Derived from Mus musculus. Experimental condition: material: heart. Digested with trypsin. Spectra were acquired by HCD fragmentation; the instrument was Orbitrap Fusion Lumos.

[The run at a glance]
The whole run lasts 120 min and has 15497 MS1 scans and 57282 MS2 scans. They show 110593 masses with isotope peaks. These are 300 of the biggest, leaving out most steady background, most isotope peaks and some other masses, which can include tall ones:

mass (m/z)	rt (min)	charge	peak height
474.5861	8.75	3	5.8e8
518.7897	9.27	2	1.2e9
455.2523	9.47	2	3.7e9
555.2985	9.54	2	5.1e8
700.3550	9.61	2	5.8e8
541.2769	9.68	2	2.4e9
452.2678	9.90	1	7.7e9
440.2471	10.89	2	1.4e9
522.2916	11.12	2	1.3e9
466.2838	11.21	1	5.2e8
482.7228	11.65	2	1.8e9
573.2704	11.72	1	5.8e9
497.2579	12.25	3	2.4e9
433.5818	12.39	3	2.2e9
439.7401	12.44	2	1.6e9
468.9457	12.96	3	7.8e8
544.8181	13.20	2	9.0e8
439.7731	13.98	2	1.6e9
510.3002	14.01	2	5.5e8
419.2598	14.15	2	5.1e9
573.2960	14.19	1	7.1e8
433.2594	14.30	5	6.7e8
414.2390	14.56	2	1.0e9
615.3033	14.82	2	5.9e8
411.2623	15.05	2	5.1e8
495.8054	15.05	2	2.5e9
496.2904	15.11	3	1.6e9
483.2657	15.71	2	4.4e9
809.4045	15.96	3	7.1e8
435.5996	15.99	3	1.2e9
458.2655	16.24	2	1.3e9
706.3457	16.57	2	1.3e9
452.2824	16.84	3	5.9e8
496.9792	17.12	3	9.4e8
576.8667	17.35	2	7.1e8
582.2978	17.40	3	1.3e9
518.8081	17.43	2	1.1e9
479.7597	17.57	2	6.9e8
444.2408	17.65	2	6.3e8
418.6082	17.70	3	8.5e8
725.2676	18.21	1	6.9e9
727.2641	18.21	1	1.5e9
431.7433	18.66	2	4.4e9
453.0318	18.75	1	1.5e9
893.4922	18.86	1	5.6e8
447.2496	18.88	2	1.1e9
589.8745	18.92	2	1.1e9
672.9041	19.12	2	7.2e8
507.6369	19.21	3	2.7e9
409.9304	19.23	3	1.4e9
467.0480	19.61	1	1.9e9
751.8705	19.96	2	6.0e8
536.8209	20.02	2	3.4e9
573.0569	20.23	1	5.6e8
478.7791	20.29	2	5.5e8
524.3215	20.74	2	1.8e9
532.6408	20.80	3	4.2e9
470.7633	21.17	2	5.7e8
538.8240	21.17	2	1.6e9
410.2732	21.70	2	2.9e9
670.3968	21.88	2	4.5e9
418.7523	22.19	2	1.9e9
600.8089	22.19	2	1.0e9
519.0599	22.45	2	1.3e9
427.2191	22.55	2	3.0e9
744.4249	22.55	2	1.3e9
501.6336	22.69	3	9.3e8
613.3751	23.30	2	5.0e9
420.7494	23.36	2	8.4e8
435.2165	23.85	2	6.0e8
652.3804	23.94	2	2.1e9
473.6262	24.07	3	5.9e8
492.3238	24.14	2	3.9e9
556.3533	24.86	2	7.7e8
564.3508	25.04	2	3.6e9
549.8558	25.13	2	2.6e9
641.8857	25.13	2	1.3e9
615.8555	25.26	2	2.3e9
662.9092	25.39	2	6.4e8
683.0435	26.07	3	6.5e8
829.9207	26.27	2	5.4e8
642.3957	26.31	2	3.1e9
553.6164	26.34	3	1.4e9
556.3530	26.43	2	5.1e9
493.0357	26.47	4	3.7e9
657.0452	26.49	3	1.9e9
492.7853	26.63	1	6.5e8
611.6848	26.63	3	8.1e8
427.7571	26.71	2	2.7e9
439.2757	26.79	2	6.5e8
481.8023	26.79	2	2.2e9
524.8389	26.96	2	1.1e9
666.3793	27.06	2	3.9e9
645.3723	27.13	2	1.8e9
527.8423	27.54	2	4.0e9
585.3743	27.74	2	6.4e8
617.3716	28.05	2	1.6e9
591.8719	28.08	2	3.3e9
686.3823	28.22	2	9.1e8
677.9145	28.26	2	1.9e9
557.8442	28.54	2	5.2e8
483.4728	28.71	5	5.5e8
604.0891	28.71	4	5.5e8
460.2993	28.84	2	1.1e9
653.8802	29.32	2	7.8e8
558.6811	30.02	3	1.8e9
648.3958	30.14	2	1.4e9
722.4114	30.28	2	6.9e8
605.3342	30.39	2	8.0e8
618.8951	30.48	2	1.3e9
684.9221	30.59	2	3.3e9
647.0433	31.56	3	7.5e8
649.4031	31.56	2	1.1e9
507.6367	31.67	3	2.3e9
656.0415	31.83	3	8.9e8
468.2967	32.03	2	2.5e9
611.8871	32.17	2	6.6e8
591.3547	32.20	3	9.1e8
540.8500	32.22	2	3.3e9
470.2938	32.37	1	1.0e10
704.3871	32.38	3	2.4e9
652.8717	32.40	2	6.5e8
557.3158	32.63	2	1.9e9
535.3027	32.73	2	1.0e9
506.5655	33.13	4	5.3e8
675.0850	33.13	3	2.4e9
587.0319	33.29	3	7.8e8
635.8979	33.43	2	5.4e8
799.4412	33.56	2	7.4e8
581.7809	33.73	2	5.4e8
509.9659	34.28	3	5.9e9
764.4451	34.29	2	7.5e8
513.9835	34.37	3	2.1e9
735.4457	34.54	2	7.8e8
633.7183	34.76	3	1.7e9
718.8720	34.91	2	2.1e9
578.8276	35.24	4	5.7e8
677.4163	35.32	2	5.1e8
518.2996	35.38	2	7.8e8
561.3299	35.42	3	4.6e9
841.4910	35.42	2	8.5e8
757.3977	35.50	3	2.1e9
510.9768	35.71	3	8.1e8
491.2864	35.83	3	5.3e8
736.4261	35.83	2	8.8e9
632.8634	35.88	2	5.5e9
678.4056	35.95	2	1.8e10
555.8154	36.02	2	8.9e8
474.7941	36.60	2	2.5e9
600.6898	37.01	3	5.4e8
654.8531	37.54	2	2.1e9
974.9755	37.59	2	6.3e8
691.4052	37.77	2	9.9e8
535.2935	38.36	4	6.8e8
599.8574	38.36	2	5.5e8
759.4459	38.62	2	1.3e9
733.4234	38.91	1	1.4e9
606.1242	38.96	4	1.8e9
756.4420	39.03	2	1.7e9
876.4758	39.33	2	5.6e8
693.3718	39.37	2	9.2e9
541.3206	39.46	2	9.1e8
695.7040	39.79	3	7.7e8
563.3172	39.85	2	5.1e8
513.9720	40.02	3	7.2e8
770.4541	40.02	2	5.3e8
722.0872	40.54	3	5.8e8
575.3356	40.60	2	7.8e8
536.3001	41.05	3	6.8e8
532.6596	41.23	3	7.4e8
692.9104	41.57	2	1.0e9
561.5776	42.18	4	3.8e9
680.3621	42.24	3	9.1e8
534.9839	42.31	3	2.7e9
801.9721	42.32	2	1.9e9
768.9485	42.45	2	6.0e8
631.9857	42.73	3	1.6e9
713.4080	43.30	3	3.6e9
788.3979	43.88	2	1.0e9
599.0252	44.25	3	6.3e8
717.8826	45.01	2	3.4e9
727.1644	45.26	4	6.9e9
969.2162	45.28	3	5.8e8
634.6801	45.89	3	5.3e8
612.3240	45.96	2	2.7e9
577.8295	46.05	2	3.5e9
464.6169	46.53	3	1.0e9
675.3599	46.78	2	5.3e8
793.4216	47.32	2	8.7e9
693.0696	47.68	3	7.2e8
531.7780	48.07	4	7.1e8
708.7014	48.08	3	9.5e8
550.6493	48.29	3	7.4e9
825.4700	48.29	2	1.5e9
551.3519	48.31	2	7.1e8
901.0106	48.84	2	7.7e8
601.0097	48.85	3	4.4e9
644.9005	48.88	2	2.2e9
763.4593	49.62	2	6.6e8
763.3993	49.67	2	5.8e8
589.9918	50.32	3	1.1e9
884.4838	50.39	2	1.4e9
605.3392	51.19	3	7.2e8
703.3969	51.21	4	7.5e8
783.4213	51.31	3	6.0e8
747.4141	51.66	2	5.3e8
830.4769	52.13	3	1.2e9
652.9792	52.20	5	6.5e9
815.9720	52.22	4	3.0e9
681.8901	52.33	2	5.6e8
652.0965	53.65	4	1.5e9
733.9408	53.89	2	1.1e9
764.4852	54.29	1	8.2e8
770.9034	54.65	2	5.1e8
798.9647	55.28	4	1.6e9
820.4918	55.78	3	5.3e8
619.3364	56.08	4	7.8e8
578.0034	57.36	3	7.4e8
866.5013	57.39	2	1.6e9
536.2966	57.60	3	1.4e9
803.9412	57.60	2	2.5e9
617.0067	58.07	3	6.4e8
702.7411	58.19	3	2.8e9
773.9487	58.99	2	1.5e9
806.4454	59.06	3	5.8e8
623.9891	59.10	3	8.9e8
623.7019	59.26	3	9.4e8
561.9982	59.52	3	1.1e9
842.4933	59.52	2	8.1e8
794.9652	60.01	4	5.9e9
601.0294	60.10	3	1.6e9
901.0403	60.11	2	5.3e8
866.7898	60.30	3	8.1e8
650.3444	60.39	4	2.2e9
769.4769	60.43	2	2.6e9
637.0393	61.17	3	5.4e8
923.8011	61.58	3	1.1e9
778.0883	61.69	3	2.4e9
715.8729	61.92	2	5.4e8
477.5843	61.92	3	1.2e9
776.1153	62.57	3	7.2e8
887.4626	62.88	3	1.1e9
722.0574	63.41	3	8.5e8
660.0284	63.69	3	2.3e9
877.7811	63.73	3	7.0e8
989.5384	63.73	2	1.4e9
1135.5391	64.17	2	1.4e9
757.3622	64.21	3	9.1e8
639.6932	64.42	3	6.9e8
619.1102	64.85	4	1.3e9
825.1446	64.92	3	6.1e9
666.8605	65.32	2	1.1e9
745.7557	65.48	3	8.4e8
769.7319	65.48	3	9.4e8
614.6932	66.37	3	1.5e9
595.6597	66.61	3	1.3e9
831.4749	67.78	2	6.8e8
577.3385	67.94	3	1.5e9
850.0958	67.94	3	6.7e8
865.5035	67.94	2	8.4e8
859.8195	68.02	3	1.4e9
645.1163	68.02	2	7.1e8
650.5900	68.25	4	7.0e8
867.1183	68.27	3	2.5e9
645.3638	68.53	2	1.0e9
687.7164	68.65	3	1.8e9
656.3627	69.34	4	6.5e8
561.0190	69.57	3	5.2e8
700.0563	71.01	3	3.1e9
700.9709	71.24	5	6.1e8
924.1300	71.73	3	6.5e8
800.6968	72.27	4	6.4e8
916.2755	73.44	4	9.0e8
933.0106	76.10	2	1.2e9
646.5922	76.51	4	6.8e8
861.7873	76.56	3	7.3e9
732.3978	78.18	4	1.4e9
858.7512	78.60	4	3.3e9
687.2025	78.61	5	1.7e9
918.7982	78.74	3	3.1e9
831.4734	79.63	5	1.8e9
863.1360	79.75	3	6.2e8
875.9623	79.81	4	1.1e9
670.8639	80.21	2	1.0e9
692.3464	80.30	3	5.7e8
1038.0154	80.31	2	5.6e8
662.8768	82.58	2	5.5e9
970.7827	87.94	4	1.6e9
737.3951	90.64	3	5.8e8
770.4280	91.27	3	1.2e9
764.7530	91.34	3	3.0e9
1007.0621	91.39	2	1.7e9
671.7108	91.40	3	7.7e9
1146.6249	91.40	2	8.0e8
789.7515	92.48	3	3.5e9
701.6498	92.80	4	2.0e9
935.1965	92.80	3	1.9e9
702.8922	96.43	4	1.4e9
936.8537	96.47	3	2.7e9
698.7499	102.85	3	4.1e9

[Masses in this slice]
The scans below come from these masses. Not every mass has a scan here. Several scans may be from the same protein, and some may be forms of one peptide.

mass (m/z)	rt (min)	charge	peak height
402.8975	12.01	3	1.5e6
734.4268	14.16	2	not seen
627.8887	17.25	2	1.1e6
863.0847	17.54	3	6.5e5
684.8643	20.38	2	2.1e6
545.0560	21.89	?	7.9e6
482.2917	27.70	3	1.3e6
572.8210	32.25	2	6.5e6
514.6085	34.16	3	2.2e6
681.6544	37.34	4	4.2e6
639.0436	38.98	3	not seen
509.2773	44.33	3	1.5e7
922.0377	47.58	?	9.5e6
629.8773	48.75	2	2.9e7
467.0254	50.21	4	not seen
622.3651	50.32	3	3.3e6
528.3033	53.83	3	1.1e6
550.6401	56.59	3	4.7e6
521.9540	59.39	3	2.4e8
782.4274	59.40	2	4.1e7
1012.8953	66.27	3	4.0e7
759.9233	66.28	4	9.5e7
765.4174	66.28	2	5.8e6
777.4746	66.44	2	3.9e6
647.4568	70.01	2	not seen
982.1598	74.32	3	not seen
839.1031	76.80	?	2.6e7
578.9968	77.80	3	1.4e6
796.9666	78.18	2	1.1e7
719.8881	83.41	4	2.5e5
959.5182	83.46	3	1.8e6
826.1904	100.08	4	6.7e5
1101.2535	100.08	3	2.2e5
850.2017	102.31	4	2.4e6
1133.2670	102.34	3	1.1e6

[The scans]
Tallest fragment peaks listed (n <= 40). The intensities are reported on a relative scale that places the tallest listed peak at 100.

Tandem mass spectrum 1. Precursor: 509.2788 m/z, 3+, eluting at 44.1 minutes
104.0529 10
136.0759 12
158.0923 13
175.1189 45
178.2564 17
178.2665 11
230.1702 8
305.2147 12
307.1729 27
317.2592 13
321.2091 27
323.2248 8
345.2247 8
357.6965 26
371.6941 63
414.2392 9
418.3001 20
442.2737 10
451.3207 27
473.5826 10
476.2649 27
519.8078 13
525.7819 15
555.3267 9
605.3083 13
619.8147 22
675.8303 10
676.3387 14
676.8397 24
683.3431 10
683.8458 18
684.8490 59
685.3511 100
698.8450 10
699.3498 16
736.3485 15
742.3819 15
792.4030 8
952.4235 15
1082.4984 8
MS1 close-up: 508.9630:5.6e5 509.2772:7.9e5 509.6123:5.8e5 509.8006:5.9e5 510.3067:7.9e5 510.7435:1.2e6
Marked peaks: 175.1189 is y1+ +R, 345.2247 is y3+ +GL, 476.2649 is y4+ +M, 605.3083 is y5+ +E, 736.3485 is y6+ +M, 952.4235 is y8+ +SE, 418.3001 is b1+ +(tmtpro)-L, 525.7819 is b6++, 619.8147 is b8++ +MG, 158.0923 is y1-NH3+, 104.0529 is M immonium, 305.2147 is whole tag
Possible sequences: {"(tmtpro)-LRSEMEMGLR": 0.99}

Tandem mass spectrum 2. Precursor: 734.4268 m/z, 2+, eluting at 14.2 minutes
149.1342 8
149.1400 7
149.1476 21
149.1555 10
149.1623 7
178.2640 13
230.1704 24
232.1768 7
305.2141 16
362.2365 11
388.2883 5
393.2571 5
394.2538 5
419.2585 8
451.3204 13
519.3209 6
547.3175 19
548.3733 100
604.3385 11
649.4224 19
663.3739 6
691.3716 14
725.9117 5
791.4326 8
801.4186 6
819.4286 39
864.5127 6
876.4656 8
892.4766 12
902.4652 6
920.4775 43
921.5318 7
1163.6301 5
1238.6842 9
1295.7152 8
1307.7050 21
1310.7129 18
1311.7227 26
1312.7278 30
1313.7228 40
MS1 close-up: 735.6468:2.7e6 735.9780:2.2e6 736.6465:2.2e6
Marked peaks: 451.3204 is y1+ +K(tmtpro), 548.3733 is y2+ +P, 649.4224 is y3+ +T, 864.5127 is y5+ +SQ, 921.5318 is y6+ +G, 362.2365 is b1+ +(tmtpro)-G, 419.2585 is b2+ +G, 547.3175 is b3+ +Q, 604.3385 is b4+ +G, 691.3716 is b5+ +S, 819.4286 is b6+ +Q, 920.4775 is b7+ +T, 801.4186 is b6-H2O+, 902.4652 is b7-H2O+, 519.3209 is a3+, 663.3739 is a5+, 791.4326 is a6+, 892.4766 is a7+, 725.9117 is parent-NH3++, 305.2141 is whole tag
Possible sequences: {"(tmtpro)-GGQGSQTPK(tmtpro)": 0.99}

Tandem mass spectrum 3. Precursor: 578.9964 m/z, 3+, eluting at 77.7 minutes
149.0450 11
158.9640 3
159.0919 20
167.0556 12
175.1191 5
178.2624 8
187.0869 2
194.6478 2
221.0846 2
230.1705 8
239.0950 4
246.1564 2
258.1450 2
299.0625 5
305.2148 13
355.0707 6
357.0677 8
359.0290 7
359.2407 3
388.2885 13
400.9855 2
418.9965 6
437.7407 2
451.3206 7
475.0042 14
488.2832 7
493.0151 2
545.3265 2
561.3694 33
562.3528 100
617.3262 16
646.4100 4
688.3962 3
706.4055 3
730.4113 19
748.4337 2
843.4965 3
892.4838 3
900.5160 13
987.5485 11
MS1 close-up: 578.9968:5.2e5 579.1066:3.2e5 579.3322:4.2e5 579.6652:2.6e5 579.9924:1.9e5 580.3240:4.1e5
Marked peaks: 175.1191 is y1+ +R, 246.1564 is y2+ +A, 359.2407 is y3+ +L, 488.2832 is y4+ +E, 617.3262 is y5+ +E, 730.4113 is y6+ +L, 843.4965 is y7+ +L, 900.5160 is y8+ +G, 987.5485 is y9+ +S, 562.3528 is b2+ +K(tmtpro)E, 748.4337 is b3+ +W, 892.4838 is b5+ +SG, 545.3265 is b2-NH3+, 437.7407 is b5-H2O++, 258.1450 is internal SGL, 159.0919 is W immonium, 305.2148 is whole tag
Possible sequences: {"K(tmtpro)EWSGLLEELAR": 0.95, "(tmtpro)-KEWSGLLEELAR": 0.05}
Too few site-determining ions to place the modification firmly.

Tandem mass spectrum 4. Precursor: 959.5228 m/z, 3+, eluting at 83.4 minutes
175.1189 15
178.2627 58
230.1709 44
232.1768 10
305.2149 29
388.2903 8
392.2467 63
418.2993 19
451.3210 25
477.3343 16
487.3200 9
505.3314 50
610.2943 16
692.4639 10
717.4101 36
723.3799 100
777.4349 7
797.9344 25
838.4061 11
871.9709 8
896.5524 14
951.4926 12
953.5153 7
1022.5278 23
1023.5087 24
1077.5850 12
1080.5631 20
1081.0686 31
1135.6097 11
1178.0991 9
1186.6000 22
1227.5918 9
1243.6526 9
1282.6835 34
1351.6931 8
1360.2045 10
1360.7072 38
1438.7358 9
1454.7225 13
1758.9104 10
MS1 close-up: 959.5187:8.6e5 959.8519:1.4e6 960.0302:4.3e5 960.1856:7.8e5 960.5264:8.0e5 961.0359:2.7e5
Marked peaks: 175.1189 is y1+ +R, 610.2943 is y6+, 723.3799 is y7+ +L, 838.4061 is y8+ +D, 951.4926 is y9+ +L, 1022.5278 is y10+ +A, 1135.6097 is y11+ +I, 1282.6835 is y12+ +F, 1454.7225 is y14+ +GD, 1080.5631 is y18++, 1186.6000 is y20++ +PD, 392.2467 is b1+ +(tmtpro)-S, 505.3314 is b2+ +I, 717.4101 is b4+ +PD, 797.9344 is b10++, 1077.5850 is b15++, 1178.0991 is y20-NH3++, 487.3200 is b2-H2O+, 477.3343 is a2+, 953.5153 is parent-H2O+++, 305.2149 is whole tag, 1081.0686 is y18++ 13C
Possible sequences: {"(tmtpro)-SIPDGSEK(tmtpro)GDFIALDLGGSSFR": 0.90}

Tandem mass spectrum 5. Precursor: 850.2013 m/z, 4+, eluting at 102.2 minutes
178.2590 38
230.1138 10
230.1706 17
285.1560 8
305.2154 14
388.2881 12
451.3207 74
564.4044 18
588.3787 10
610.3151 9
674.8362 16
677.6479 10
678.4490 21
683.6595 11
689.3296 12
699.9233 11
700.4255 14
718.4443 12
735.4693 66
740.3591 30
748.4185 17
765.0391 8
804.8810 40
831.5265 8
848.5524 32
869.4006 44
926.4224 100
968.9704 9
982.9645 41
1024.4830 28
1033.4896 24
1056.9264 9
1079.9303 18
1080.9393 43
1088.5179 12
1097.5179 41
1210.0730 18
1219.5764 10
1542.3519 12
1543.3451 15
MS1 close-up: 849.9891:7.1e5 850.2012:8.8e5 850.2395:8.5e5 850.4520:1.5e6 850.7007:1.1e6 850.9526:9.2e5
Marked peaks: 451.3207 is y1+ +K(tmtpro), 564.4044 is y2+ +L, 678.4490 is y3+ +N, 735.4693 is y4+ +G, 848.5524 is y5+ +L, 748.4185 is b4+, 610.3151 is b8++, 674.8362 is b9++ +E, 740.3591 is b10++ +M, 804.8810 is b11++ +E, 869.4006 is b12++ +E, 926.4224 is b13++ +N, 982.9645 is b14++ +L, 1033.4896 is b15++ +T, 1097.5179 is b16++ +Q, 718.4443 is y4-NH3+, 831.5265 is y5-NH3+, 1024.4830 is b15-H2O++, 1088.5179 is b16-H2O++, 1210.0730 is b19-H2O++, 230.1138 is internal TQ, 285.1560 is internal QVG, 305.2154 is whole tag
Possible sequences: {"(tmtpro)-ITNDAREDEMEENLTQVGSILGNLK(tmtpro)": 0.99}

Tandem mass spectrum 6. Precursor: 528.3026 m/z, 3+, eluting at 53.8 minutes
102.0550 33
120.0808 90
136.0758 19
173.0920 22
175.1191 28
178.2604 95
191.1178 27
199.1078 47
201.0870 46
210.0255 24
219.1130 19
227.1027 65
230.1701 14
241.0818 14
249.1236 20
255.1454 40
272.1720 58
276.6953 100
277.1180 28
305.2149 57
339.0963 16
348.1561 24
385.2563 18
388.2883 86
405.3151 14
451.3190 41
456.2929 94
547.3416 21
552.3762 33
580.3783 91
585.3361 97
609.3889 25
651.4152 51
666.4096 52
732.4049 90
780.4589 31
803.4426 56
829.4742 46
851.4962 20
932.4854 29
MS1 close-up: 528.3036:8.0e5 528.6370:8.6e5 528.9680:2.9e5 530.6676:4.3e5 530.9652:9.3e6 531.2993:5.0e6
Marked peaks: 175.1191 is y1+ +R, 272.1720 is y2+ +P, 385.2563 is y3+ +I, 456.2929 is y4+ +A, 585.3361 is y5+ +E, 732.4049 is y6+ +F, 803.4426 is y7+ +A, 932.4854 is y8+ +E, 580.3783 is b2+ +K(tmtpro)F, 651.4152 is b3+ +A, 780.4589 is b4+ +E, 851.4962 is b5+ +A, 255.1454 is y2-NH3+, 405.3151 is a1+, 173.0920 is internal AE-CO, 191.1178 is internal FA-CO, 201.0870 is internal AE, 219.1130 is internal FA, 249.1236 is internal FE-CO, 277.1180 is internal FE, 348.1561 is internal FAE, 102.0550 is E immonium, 120.0808 is F immonium, 305.2149 is whole tag
Possible sequences: {"K(tmtpro)FAEAFEAIPR": 0.99}

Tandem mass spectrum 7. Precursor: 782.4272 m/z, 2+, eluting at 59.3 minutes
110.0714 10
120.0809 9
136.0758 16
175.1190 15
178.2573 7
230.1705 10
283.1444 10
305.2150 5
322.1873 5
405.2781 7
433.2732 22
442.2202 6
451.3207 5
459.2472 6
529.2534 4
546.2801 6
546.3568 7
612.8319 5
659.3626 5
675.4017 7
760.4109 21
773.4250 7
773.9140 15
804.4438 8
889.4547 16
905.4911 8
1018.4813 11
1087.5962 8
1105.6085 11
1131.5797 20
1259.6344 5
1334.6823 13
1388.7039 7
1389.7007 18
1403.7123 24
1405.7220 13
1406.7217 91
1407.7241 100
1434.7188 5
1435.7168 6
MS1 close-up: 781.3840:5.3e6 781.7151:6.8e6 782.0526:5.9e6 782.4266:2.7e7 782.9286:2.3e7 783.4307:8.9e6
Marked peaks: 175.1190 is y1+ +R, 322.1873 is y2+ +F, 459.2472 is y3+ +H, 546.2801 is y4+ +S, 659.3626 is y5+ +L, 760.4109 is y6+ +T, 889.4547 is y7+ +E, 1131.5797 is y9+ +IE, 433.2732 is b1+ +(tmtpro)-Q, 546.3568 is b2+ +I, 675.4017 is b3+ +E, 804.4438 is b4+ +E, 905.4911 is b5+ +T, 1105.6085 is b7+ +LS, 442.2202 is y3-NH3+, 529.2534 is y4-NH3+, 1087.5962 is b7-H2O+, 612.8319 is b8-H2O++, 405.2781 is a1+, 773.4250 is parent-H2O++, 773.9140 is parent-NH3++, 110.0714 is H immonium, 120.0809 is F immonium, 305.2150 is whole tag
Possible sequences: {"(tmtpro)-QIEETLSHFR": 0.99}

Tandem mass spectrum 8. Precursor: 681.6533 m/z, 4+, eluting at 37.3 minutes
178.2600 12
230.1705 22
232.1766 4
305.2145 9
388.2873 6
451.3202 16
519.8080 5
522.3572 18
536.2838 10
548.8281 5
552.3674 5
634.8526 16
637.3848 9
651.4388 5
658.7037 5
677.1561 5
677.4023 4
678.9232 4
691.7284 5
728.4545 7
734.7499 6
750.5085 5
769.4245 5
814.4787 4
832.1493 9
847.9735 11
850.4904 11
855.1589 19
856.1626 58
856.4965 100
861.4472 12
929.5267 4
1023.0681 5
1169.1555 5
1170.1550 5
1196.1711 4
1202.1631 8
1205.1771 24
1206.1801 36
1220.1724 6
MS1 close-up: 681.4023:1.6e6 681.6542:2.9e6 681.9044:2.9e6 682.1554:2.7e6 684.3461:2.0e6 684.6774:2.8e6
Marked peaks: 451.3202 is y1+ +K(tmtpro), 522.3572 is y2+ +A, 637.3848 is y3+ +D, 678.9232 is y7++, 728.4545 is y8++ +V, 814.4787 is y10++ +GD, 929.5267 is y12++ +TE, 548.8281 is b4++, 634.8526 is b6++ +GD, 734.7499 is b12+++, 769.4245 is b9-H2O++, 677.1561 is parent-H2O++++, 677.4023 is parent-NH3++++, 305.2145 is whole tag
Possible sequences: {"(tmtpro)-K(tmtpro)ETEGDVTSVK(tmtpro)DAK(tmtpro)": 0.99}

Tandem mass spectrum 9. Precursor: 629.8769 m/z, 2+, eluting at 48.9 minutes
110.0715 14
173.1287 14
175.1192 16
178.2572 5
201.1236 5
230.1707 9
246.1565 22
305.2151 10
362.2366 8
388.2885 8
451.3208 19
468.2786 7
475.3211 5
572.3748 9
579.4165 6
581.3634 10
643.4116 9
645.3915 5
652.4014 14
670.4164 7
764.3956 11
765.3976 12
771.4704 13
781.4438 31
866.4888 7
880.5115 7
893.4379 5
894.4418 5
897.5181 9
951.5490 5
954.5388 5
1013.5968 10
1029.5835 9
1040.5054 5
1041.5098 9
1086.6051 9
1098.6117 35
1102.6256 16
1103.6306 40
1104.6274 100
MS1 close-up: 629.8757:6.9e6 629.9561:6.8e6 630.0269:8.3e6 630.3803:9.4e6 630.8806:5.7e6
Marked peaks: 175.1192 is y1+ +R, 246.1565 is y2+ +A, 897.5181 is y8+, 362.2366 is b1+ +(tmtpro)-G, 572.3748 is b3+ +PL, 643.4116 is b4+ +A, 771.4704 is b5+ +Q, 1013.5968 is b7+ +IE, 305.2151 is whole tag
Possible sequences: {"(tmtpro)-GPLAQIEAR": 0.99}

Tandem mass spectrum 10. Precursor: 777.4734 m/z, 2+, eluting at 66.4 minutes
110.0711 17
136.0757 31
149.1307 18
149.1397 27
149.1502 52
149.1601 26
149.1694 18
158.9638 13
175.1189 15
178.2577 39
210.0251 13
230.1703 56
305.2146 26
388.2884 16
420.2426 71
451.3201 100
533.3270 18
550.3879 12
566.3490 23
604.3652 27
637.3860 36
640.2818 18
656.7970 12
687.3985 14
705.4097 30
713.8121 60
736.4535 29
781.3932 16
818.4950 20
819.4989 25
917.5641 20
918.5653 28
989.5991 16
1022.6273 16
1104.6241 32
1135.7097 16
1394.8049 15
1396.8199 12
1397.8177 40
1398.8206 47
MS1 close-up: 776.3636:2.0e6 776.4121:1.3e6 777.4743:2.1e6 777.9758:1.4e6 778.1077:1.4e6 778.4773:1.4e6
Marked peaks: 451.3201 is y1+ +K(tmtpro), 566.3490 is y2+ +D, 637.3860 is y3+ +A, 736.4535 is y4+ +V, 420.2426 is b1+ +(tmtpro)-D, 533.3270 is b2+ +I, 604.3652 is b3+ +A, 705.4097 is b4+ +T, 818.4950 is b5+ +I, 917.5641 is b6+ +V, 687.3985 is b4-H2O+, 305.2146 is whole tag
Possible sequences: {"(tmtpro)-DIATIVADK(tmtpro)": 0.99}

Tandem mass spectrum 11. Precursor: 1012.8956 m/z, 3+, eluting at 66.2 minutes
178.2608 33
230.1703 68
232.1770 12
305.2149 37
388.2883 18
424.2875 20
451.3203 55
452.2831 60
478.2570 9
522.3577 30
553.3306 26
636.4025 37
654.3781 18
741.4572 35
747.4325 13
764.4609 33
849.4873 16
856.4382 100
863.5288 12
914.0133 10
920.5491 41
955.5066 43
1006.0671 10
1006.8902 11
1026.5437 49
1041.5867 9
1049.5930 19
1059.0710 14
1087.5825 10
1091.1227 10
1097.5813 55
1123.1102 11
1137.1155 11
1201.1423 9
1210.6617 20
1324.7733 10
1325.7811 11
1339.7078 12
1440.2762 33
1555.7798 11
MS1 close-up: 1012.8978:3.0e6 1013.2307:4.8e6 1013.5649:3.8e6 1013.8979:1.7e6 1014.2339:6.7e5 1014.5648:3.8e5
Marked peaks: 451.3203 is y1+ +K(tmtpro), 522.3577 is y2+ +A, 636.4025 is y3+ +N, 764.4609 is y4+ +Q, 863.5288 is y5+ +V, 920.5491 is y6+ +G, 1049.5930 is y7+ +E, 741.4572 is y8++ +K(tmtpro), 849.4873 is y10++ +TD, 914.0133 is y11++ +E, 1006.0671 is y13++ +AI, 1041.5867 is y14++ +A, 1091.1227 is y15++ +V, 452.2831 is b1+ +(tmtpro)-F, 553.3306 is b2+ +T, 654.3781 is b3+ +T, 856.4382 is b5+ +SD, 955.5066 is b6+ +V, 1026.5437 is b7+ +A, 1097.5813 is b8+ +A, 1210.6617 is b9+ +I, 1339.7078 is b10+ +E, 1555.7798 is b12+ +TD, 1059.0710 is b14++ +K(tmtpro)E, 1087.5825 is b15++ +G, 1137.1155 is b16++ +V, 1201.1423 is b17++ +Q, 747.4325 is y4-NH3+, 424.2875 is a1+, 1006.8902 is parent-H2O+++, 305.2149 is whole tag
Possible sequences: {"(tmtpro)-FTTSDVAAIETDK(tmtpro)EGVQNAK(tmtpro)": 0.99}

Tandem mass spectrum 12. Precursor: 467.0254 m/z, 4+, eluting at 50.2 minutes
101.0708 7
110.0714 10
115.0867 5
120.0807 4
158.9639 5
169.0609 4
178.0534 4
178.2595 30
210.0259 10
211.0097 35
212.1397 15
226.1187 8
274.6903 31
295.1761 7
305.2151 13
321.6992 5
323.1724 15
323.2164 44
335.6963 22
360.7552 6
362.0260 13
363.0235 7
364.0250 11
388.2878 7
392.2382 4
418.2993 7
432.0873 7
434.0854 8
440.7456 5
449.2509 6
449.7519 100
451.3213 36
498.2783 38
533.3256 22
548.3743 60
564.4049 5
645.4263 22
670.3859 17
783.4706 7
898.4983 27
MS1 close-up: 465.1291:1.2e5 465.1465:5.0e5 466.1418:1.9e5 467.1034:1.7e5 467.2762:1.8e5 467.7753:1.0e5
Marked peaks: 451.3213 is y1+ +K(tmtpro), 548.3743 is y2+ +P, 274.6903 is y2++, 645.4263 is y3+ +P, 323.2164 is y3++, 418.2993 is b1+ +(tmtpro)-L, 533.3256 is b2+ +D, 670.3859 is b3+ +H, 335.6963 is b3++, 783.4706 is b4+ +L, 392.2382 is b4++, 898.4983 is b5+ +D, 449.7519 is b5++, 498.2783 is b6++ +P, 440.7456 is b5-H2O++, 226.1187 is internal PQ, 323.1724 is internal PPQ, 101.0708 is Q immonium, 110.0714 is H immonium, 305.2151 is whole tag
Possible sequences: {"(tmtpro)-LDHLDPPQPPK(tmtpro)": 0.99}

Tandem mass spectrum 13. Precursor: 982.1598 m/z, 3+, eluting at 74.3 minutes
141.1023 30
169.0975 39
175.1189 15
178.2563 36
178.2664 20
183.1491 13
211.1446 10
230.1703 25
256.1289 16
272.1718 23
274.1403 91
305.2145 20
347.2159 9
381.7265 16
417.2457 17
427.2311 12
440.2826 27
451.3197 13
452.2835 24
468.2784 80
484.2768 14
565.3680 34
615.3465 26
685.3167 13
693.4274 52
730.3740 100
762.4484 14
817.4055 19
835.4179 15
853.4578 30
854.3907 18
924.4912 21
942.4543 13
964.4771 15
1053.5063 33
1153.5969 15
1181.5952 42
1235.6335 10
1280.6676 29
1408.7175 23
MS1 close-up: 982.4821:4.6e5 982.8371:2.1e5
Marked peaks: 274.1403 is y3+ +PAS, 484.2768 is y5+ +PL, 452.2835 is b1+ +(tmtpro)-F, 565.3680 is b2+ +L, 693.4274 is b3+ +Q, 853.4578 is b4+ +C(cam), 924.4912 is b5+ +A, 1181.5952 is b7+ +EQ, 1280.6676 is b8+ +V, 1408.7175 is b9+ +Q, 256.1289 is y3-H2O+, 1153.5969 is a7+, 305.2145 is whole tag
Possible sequences: {"(tmtpro)-FLQC(cam)AEQVQPPSSPTTGEAQPLPAS": 0.90}

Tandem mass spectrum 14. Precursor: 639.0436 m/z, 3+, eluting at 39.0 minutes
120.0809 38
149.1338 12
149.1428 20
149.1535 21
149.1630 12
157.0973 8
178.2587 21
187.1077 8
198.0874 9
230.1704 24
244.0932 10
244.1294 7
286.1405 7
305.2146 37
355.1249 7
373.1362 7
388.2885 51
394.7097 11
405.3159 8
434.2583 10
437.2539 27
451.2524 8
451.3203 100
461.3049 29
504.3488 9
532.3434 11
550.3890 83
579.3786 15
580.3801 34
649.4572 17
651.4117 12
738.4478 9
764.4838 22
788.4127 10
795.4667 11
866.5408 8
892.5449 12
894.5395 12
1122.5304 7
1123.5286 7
Marked peaks: 451.3203 is y1+ +K(tmtpro), 550.3890 is y2+ +V, 649.4572 is y3+ +V, 764.4838 is y4+ +D, 892.5449 is y6+ +GA, 580.3801 is b2+ +FK(tmtpro), 651.4117 is b3+ +A, 738.4478 is b4+ +S, 795.4667 is b5+ +G, 894.5395 is b6+ +V, 866.5408 is a6+, 157.0973 is internal GV, 244.0932 is internal GAD, 244.1294 is internal SGV, 286.1405 is internal GVE, 373.1362 is internal EGAD, 504.3488 is internal K(tmtpro)A, 120.0809 is F immonium, 305.2146 is whole tag
Possible sequences: {"FK(tmtpro)ASGVEGADVVK(tmtpro)": 0.99}

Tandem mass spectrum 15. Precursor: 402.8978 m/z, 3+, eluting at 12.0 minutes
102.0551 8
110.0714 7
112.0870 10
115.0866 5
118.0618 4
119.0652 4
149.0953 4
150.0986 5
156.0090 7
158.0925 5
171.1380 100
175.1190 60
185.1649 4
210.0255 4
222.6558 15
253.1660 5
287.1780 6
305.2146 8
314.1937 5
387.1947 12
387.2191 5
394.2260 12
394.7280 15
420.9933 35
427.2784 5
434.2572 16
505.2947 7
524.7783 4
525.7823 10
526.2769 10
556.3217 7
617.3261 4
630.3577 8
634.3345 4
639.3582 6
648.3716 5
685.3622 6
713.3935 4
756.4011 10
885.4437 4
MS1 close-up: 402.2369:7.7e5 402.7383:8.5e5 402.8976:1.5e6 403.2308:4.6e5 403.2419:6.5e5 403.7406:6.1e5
Marked peaks: 175.1190 is y1+ +R, 222.6558 is y3++ +IR, 287.1780 is y4++ +E, 387.2191 is y6++ +AE, 434.2572 is b1+ +(tmtpro)-E, 505.2947 is b2+ +A, 634.3345 is b3+ +E, 158.0925 is y1-NH3+, 314.1937 is y2-NH3+, 427.2784 is y3-NH3+, 556.3217 is y4-NH3+, 685.3622 is y5-NH3+, 756.4011 is y6-NH3+, 102.0551 is E immonium, 112.0870 is R-NH3 immonium, 305.2146 is whole tag
Possible sequences: {"(tmtpro)-EAEEIRR": 0.99}

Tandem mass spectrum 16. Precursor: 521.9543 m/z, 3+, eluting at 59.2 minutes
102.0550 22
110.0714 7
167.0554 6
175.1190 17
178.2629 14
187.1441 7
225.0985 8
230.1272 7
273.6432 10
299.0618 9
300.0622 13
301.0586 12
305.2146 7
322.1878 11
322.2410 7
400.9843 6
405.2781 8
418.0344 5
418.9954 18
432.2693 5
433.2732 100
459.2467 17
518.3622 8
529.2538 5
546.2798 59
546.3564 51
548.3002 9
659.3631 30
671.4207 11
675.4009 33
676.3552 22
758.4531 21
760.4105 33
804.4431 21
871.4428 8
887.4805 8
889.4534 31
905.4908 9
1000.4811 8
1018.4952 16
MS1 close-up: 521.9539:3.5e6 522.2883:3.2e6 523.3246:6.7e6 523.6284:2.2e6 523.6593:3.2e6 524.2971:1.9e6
The same neutral mass as scan 7, in a different charge state and at about the same time. Recurring here: scan 7's b5+, y1+, y2+, y3+, y4+, y5+, y6+ and y7+.
Marked peaks: 175.1190 is y1+ +R, 322.1878 is y2+ +F, 459.2467 is y3+ +H, 230.1272 is y3++, 546.2798 is y4+ +S, 273.6432 is y4++, 659.3631 is y5+ +L, 760.4105 is y6+ +T, 889.4534 is y7+ +E, 1018.4952 is y8+ +E, 433.2732 is b1+ +(tmtpro)-Q, 546.3564 is b2+ +I, 675.4009 is b3+ +E, 804.4431 is b4+ +E, 905.4908 is b5+ +T, 529.2538 is y4-NH3+, 871.4428 is y7-H2O+, 1000.4811 is y8-H2O+, 887.4805 is b5-H2O+, 405.2781 is a1+, 518.3622 is a2+, 225.0985 is internal SH, 102.0550 is E immonium, 110.0714 is H immonium, 305.2146 is whole tag
Possible sequences: {"(tmtpro)-QIEETLSHFR": 0.99}

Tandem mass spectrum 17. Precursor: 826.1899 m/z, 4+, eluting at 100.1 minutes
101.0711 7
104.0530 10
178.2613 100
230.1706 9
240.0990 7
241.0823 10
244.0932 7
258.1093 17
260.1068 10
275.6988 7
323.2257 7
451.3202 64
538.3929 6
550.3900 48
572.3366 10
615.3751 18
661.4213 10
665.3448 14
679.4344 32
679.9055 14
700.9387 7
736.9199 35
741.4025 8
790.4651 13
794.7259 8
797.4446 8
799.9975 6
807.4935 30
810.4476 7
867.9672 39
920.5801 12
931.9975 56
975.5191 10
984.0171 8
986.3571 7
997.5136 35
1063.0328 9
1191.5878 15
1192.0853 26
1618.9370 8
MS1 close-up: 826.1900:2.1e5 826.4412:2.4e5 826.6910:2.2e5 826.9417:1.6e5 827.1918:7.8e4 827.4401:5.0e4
Marked peaks: 451.3202 is y1+ +K(tmtpro), 550.3900 is y2+ +V, 275.6988 is y2++, 679.4344 is y3+ +E, 807.4935 is y4+ +Q, 920.5801 is y5+ +I, 797.4446 is b4+, 615.3751 is b5++ +K(tmtpro), 736.9199 is b7++ +QD, 810.4476 is b8++ +F, 867.9672 is b9++ +D, 931.9975 is b10++ +Q, 997.5136 is b11++ +M, 1063.0328 is b12++ +M, 1191.5878 is b14++ +QE, 661.4213 is y3-H2O+, 790.4651 is y4-NH3+, 240.0990 is internal QE-H2O, 244.0932 is internal QD, 258.1093 is internal QE, 260.1068 is internal QM, 101.0711 is Q immonium, 104.0530 is M immonium, 1192.0853 is b14++ 13C
Possible sequences: {"(tmtpro)-SYLEK(tmtpro)QDFDQMMQEIQEVK(tmtpro)": 0.99}

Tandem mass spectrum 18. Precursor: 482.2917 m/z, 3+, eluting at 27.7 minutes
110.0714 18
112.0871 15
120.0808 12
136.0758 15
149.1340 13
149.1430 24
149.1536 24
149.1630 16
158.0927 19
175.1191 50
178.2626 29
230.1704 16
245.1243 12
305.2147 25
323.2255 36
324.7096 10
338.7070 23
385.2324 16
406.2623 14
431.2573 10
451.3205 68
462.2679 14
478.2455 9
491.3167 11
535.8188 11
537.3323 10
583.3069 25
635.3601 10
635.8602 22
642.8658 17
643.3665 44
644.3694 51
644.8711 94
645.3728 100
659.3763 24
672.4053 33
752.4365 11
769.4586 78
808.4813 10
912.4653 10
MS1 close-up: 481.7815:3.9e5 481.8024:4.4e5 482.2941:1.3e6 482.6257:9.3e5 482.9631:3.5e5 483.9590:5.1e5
Marked peaks: 175.1191 is y1+ +R, 462.2679 is y4+ +SLS, 672.4053 is y6+ +PL, 769.4586 is y7+ +P, 385.2324 is y7++, 406.2623 is b1+ +(tmtpro)-T, 338.7070 is b3++ +NR, 535.8188 is b7++, 158.0927 is y1-NH3+, 245.1243 is y2-NH3+, 752.4365 is y7-NH3+, 659.3763 is b3-NH3+, 112.0871 is R-NH3 immonium, 305.2147 is whole tag
Possible sequences: {"(tmtpro)-TNRPPLSLSR": 0.99}

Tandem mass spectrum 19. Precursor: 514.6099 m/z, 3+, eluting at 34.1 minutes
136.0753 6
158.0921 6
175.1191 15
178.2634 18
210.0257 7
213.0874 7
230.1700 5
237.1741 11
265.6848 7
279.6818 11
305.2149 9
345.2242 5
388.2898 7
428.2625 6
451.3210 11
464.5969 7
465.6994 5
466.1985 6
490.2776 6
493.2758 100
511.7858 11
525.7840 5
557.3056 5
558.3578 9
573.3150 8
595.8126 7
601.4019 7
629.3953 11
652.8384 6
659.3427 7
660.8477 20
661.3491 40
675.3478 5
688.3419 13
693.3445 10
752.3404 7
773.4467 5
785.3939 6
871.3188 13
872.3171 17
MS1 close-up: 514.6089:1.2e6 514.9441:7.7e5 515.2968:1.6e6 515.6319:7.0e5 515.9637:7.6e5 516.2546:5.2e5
Relative to scan 1, this peptide measures about 15.99 Da heavier. Shared peaks include scan 1's b6++, y1+ and y3+. Moved by the same mass: scan 1's y6+ to 752.3404.
Marked peaks: 175.1191 is y1+ +R, 345.2242 is y3+ +GL, 752.3404 is y6+ +MEM(ox), 525.7840 is b6++, 158.0921 is y1-NH3+, 428.2625 is y4-CH4SO+, 557.3056 is y5-CH4SO+, 688.3419 is y6-CH4SO+, 773.4467 is b4-NH3+, 675.3478 is b9-H2O++, 493.2758 is parent-CH4SO+++, 305.2149 is whole tag
Possible sequences: {"(tmtpro)-LRSEMEM(ox)GLR": 0.85, "(tmtpro)-LRSEM(ox)EMGLR": 0.05}
Too few site-determining ions to place the modification firmly.

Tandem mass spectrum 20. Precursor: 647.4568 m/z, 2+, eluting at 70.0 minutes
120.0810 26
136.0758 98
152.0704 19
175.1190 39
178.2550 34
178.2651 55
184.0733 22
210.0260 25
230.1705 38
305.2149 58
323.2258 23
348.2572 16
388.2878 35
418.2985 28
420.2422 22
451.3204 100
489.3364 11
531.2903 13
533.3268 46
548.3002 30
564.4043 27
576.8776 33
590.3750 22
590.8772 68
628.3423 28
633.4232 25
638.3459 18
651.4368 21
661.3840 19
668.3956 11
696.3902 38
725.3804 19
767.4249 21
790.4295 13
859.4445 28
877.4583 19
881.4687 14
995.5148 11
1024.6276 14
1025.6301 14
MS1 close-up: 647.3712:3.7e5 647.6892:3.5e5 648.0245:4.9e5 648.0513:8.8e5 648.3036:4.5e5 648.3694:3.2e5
Marked peaks: nothing assigned
Possible sequences: none found

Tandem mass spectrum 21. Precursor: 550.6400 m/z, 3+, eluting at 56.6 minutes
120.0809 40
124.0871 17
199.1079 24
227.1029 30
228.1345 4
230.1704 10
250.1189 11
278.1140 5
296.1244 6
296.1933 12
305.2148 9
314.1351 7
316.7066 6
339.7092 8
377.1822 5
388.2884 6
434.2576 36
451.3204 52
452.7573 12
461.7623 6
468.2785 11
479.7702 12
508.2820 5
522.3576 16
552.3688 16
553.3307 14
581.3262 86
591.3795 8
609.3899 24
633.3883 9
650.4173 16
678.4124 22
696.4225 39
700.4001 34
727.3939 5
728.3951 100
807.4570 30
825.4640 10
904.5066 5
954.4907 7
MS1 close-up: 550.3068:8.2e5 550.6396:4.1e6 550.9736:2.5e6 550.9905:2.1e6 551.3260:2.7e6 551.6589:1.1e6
Marked peaks: 451.3204 is y1+ +K(tmtpro), 552.3688 is y2+ +T, 609.3899 is y3+ +G, 696.4225 is y4+ +S, 825.4640 is y5+ +E, 461.7623 is y6++ +P, 434.2576 is b1+ +(tmtpro)-E, 581.3262 is b2+ +F, 728.3951 is b3+ +F, 954.4907 is b5+ +PE, 591.3795 is y3-H2O+, 296.1933 is y3-H2O++, 678.4124 is y4-H2O+, 339.7092 is y4-H2O++, 807.4570 is y5-H2O+, 904.5066 is y6-H2O+, 452.7573 is y6-H2O++, 553.3307 is a2+, 700.4001 is a3+, 199.1079 is internal PE-CO, 227.1029 is internal PE, 296.1244 is internal PES-H2O, 314.1351 is internal PES, 120.0809 is F immonium, 305.2148 is whole tag
Possible sequences: {"(tmtpro)-EFFPESGTK(tmtpro)": 0.99}

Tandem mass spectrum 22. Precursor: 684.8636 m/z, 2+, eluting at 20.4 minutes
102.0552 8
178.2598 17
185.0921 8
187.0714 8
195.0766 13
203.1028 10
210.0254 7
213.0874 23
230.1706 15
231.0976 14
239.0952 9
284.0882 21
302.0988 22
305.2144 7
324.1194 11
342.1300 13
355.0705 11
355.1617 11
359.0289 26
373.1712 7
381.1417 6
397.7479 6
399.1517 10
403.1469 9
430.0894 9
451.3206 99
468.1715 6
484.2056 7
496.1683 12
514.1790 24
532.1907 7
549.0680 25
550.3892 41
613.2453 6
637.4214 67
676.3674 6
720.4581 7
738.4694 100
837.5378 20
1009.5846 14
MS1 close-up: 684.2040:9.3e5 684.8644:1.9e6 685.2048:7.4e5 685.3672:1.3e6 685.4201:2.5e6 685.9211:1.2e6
Marked peaks: 451.3206 is y1+ +K(tmtpro), 550.3892 is y2+ +V, 637.4214 is y3+ +S, 738.4694 is y4+ +T, 837.5378 is y5+ +V, 1009.5846 is y7+ +GD, 231.0976 is b2+ +ET, 532.1907 is b5+ +EGD, 720.4581 is y4-H2O+, 213.0874 is b2-H2O+, 342.1300 is b3-H2O+, 399.1517 is b4-H2O+, 514.1790 is b5-H2O+, 613.2453 is b6-H2O+, 102.0552 is a1+, 203.1028 is a2+, 187.0714 is internal EG, 284.0882 is internal EGD-H2O, 302.0988 is internal EGD, 373.1712 is internal GDVT, 403.1469 is internal TEGD, 305.2144 is whole tag
Possible sequences: {"ETEGDVTSVK(tmtpro)": 0.99}

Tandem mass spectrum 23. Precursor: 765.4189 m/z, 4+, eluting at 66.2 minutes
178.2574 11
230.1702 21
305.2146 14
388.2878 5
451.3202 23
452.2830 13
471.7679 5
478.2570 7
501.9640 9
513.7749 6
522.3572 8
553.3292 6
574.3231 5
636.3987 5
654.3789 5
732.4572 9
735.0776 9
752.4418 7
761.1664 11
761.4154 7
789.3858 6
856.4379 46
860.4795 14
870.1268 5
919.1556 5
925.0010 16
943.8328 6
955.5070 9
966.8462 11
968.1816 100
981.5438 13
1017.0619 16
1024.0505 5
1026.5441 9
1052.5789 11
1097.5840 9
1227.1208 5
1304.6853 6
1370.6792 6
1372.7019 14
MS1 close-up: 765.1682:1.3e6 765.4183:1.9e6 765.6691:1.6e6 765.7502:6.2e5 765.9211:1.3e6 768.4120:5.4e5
Marked peaks: nothing assigned
Possible sequences: unassigned

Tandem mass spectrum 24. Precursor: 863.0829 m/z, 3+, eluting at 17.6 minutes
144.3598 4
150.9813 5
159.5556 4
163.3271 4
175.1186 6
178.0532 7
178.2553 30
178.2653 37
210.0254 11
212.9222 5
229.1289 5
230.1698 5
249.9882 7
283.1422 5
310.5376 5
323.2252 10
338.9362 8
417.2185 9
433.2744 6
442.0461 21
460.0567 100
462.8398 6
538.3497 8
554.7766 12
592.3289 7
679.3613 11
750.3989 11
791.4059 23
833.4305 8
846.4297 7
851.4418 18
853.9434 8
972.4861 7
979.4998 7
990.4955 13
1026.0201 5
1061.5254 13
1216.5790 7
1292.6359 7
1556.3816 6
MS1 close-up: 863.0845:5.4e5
Marked peaks: 175.1186 is y1+ +R, 791.4059 is y8+, 990.4955 is y10+ +QA, 1061.5254 is y11+ +A, 592.3289 is b3+ +(tmtpro)-GET, 679.3613 is b4+ +S, 750.3989 is b5+ +A, 851.4418 is b6+ +T, 979.4998 is b7+ +Q, 229.1289 is y2-NH3+, 972.4861 is y10-H2O+, 833.4305 is b6-H2O+
Possible sequences: {"(tmtpro)-GETSATQEETSTAQAGTSTAQAR": 0.90}

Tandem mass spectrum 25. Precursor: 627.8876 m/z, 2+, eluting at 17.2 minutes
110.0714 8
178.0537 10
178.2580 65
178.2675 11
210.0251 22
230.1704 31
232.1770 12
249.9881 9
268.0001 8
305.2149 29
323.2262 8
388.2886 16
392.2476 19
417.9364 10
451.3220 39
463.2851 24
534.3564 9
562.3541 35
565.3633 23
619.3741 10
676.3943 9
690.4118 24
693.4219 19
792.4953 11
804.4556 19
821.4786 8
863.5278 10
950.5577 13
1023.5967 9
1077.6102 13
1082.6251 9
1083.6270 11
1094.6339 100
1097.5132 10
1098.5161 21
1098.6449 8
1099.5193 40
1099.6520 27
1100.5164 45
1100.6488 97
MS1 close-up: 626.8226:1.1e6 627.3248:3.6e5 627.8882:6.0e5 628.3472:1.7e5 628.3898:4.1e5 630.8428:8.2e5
Marked peaks: 451.3220 is y1+ +K(tmtpro), 565.3633 is y3+ +GG, 693.4219 is y4+ +Q, 792.4953 is y5+ +V, 463.2851 is b2+ +(tmtpro)-GT, 562.3541 is b3+ +V, 690.4118 is b4+ +Q, 804.4556 is b6+ +GG, 676.3943 is y4-NH3+, 534.3564 is a3+, 619.3741 is parent-NH3++, 305.2149 is whole tag
Possible sequences: {"(tmtpro)-GTVQGGK(tmtpro)": 0.90}

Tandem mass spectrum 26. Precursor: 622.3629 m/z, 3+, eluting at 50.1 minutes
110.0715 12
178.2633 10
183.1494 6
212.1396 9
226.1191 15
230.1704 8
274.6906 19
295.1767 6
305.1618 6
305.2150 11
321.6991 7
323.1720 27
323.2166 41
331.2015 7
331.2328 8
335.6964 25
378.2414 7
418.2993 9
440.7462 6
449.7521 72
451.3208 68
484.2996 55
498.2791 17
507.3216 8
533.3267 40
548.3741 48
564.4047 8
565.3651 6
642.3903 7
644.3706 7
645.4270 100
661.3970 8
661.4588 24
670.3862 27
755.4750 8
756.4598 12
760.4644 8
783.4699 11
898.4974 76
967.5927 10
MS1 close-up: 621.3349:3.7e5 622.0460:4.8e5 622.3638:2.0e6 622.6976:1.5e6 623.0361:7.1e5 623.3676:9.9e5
The same neutral mass as scan 12, at another charge and at about the same time. Recurring here: scan 12's b5+, b5++, b6++, y1+, y2+, y2++, y3+ and y3++.
Marked peaks: 451.3208 is y1+ +K(tmtpro), 548.3741 is y2+ +P, 274.6906 is y2++, 645.4270 is y3+ +P, 323.2166 is y3++, 967.5927 is y6+ +PPQ, 484.2996 is y6++, 418.2993 is b1+ +(tmtpro)-L, 533.3267 is b2+ +D, 670.3862 is b3+ +H, 335.6964 is b3++, 783.4699 is b4+ +L, 898.4974 is b5+ +D, 449.7521 is b5++, 498.2791 is b6++ +P, 755.4750 is y4-H2O+, 756.4598 is y4-NH3+, 440.7462 is b5-H2O++, 642.3903 is a3+, 226.1191 is internal PQ, 323.1720 is internal PPQ, 110.0715 is H immonium, 305.2150 is whole tag
Possible sequences: {"(tmtpro)-LDHLDPPQPPK(tmtpro)": 0.99}

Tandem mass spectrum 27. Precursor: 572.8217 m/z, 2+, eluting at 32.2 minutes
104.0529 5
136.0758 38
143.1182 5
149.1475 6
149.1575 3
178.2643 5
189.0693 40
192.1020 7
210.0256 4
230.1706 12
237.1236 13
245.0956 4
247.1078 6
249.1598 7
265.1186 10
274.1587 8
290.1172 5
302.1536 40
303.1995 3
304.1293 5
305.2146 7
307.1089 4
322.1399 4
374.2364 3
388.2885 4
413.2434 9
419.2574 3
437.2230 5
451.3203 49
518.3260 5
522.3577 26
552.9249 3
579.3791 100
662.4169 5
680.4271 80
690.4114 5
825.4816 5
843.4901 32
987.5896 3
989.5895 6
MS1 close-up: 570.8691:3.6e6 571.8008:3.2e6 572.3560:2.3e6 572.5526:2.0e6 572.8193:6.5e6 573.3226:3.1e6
Marked peaks: 451.3203 is y1+ +K(tmtpro), 522.3577 is y2+ +A, 579.3791 is y3+ +G, 680.4271 is y4+ +T, 843.4901 is y5+ +Y, 189.0693 is b2+ +MG, 302.1536 is b3+ +I, 662.4169 is y4-H2O+, 825.4816 is y5-H2O+, 413.2434 is y5-H2O++, 274.1587 is a3+, 237.1236 is internal YT-CO, 247.1078 is internal YT-H2O, 265.1186 is internal YT, 304.1293 is internal YTG-H2O, 322.1399 is internal YTG, 104.0529 is M immonium, 136.0758 is Y immonium, 305.2146 is whole tag
Possible sequences: {"MGIYTGAK(tmtpro)": 0.99}

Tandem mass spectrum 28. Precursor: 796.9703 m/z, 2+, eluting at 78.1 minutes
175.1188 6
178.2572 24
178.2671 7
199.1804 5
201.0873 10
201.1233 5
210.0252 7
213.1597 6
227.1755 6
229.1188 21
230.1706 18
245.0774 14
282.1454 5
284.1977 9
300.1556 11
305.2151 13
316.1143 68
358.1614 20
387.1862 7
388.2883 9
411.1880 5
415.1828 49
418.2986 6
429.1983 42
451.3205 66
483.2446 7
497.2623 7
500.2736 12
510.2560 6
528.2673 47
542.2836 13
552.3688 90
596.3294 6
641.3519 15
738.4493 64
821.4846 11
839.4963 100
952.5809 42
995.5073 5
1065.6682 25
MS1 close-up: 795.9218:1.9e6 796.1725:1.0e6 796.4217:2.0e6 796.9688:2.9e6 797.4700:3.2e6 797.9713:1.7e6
Marked peaks: 451.3205 is y1+ +K(tmtpro), 552.3688 is y2+ +T, 738.4493 is y3+ +W, 839.4963 is y4+ +T, 952.5809 is y5+ +I, 1065.6682 is y6+ +L, 229.1188 is b2+ +ID, 358.1614 is b3+ +E, 429.1983 is b4+ +A, 528.2673 is b5+ +V, 641.3519 is b6+ +L, 821.4846 is y4-H2O+, 411.1880 is b4-H2O+, 510.2560 is b5-H2O+, 201.1233 is a2+, 500.2736 is a5+, 199.1804 is internal LI-CO, 201.0873 is internal EA, 213.1597 is internal VL, 227.1755 is internal LI, 245.0774 is internal DE, 282.1454 is internal EAV-H2O, 284.1977 is internal AVL, 300.1556 is internal EAV, 316.1143 is internal DEA, 415.1828 is internal DEAV, 305.2151 is whole tag
Possible sequences: {"IDEAVLITWTK(tmtpro)": 0.99}

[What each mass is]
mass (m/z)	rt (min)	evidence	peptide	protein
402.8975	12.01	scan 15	(tmtpro)-EAEEIRR	Arhgef2
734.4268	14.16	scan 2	(tmtpro)-GGQGSQTPK(tmtpro)	Slc30a9
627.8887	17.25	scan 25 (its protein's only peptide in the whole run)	(tmtpro)-GTVQGGK(tmtpro)	Cdh3 (rests on one peptide)
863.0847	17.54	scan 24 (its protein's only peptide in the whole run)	(tmtpro)-GETSATQEETSTAQAGTSTAQAR	Ifi204 (rests on one peptide)
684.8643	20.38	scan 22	ETEGDVTSVK(tmtpro)	Cct8
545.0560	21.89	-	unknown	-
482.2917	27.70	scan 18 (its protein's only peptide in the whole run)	(tmtpro)-TNRPPLSLSR	Rpl18 (rests on one peptide)
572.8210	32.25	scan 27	MGIYTGAK(tmtpro)	Pfkp
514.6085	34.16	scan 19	(tmtpro)-LRSEMEM(ox)GLR (site uncertain)	Hk1
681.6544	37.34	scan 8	(tmtpro)-K(tmtpro)ETEGDVTSVK(tmtpro)DAK(tmtpro)	Cct8
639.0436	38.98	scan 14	FK(tmtpro)ASGVEGADVVK(tmtpro)	Hk1
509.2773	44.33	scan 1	(tmtpro)-LRSEMEMGLR	Hk1
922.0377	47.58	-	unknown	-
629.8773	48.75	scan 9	(tmtpro)-GPLAQIEAR	Hhatl
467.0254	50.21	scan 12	(tmtpro)-LDHLDPPQPPK(tmtpro)	Hhatl
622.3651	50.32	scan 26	(tmtpro)-LDHLDPPQPPK(tmtpro)	Hhatl
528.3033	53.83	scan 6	K(tmtpro)FAEAFEAIPR	Cct8
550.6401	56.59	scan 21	(tmtpro)-EFFPESGTK(tmtpro)	Yars2
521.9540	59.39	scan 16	(tmtpro)-QIEETLSHFR	Hk1
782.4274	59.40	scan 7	(tmtpro)-QIEETLSHFR	Hk1
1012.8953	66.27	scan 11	(tmtpro)-FTTSDVAAIETDK(tmtpro)EGVQNAK(tmtpro)	Hk1
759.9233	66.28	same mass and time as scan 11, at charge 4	(tmtpro)-FTTSDVAAIETDK(tmtpro)EGVQNAK(tmtpro)	Hk1
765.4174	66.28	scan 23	unknown	-
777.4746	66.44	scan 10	(tmtpro)-DIATIVADK(tmtpro)	Sbds
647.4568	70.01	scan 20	unknown	-
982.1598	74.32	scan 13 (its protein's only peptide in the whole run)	(tmtpro)-FLQC(cam)AEQVQPPSSPTTGEAQPLPAS	Chchd5 (rests on one peptide)
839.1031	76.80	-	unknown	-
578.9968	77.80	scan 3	K(tmtpro)EWSGLLEELAR (site uncertain)	Pfkp
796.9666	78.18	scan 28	IDEAVLITWTK(tmtpro)	Hk1
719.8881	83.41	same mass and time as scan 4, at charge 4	(tmtpro)-SIPDGSEK(tmtpro)GDFIALDLGGSSFR	Hk1
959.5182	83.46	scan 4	(tmtpro)-SIPDGSEK(tmtpro)GDFIALDLGGSSFR	Hk1
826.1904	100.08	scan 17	(tmtpro)-SYLEK(tmtpro)QDFDQMMQEIQEVK(tmtpro)	Slc30a9
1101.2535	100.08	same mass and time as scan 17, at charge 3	(tmtpro)-SYLEK(tmtpro)QDFDQMMQEIQEVK(tmtpro)	Slc30a9
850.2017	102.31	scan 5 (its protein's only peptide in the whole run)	(tmtpro)-ITNDAREDEMEENLTQVGSILGNLK(tmtpro)	Snap23 (rests on one peptide)
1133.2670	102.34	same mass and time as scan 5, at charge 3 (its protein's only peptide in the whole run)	(tmtpro)-ITNDAREDEMEENLTQVGSILGNLK(tmtpro)	Snap23 (rests on one peptide)

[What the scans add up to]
- Scans 1, 4, 7, 11, 14, 16, 19 and 28: 6 peptides of Hexokinase-1 (Hk1, P17710). These scans cover residues 126-147, 219-229, 231-243, 390-409, 525-534 and 547-556 of its 974 residues.
- Scans 2 and 17: 2 peptides of Proton-coupled zinc antiporter SLC30A9, mitochondrial (Slc30a9, Q5IRJ6). These scans cover residues 72-80 and 503-521 of its 567 residues.
- Scans 3 and 27: 2 peptides of ATP-dependent 6-phosphofructokinase, platelet type (Pfkp, Q9WUA3). These scans cover residues 48-55 and 138-149 of its 784 residues.
- Scans 6, 8 and 22: 3 peptides of T-complex protein 1 subunit theta (Cct8, P42932). These scans cover residues 225-238 and 440-450 of its 548 residues.
- Scans 9, 12 and 26: 2 peptides of Protein-cysteine N-palmitoyltransferase HHAT-like protein (Hhatl, Q9D1G3). These scans cover residues 315-325 and 409-417 of its 503 residues.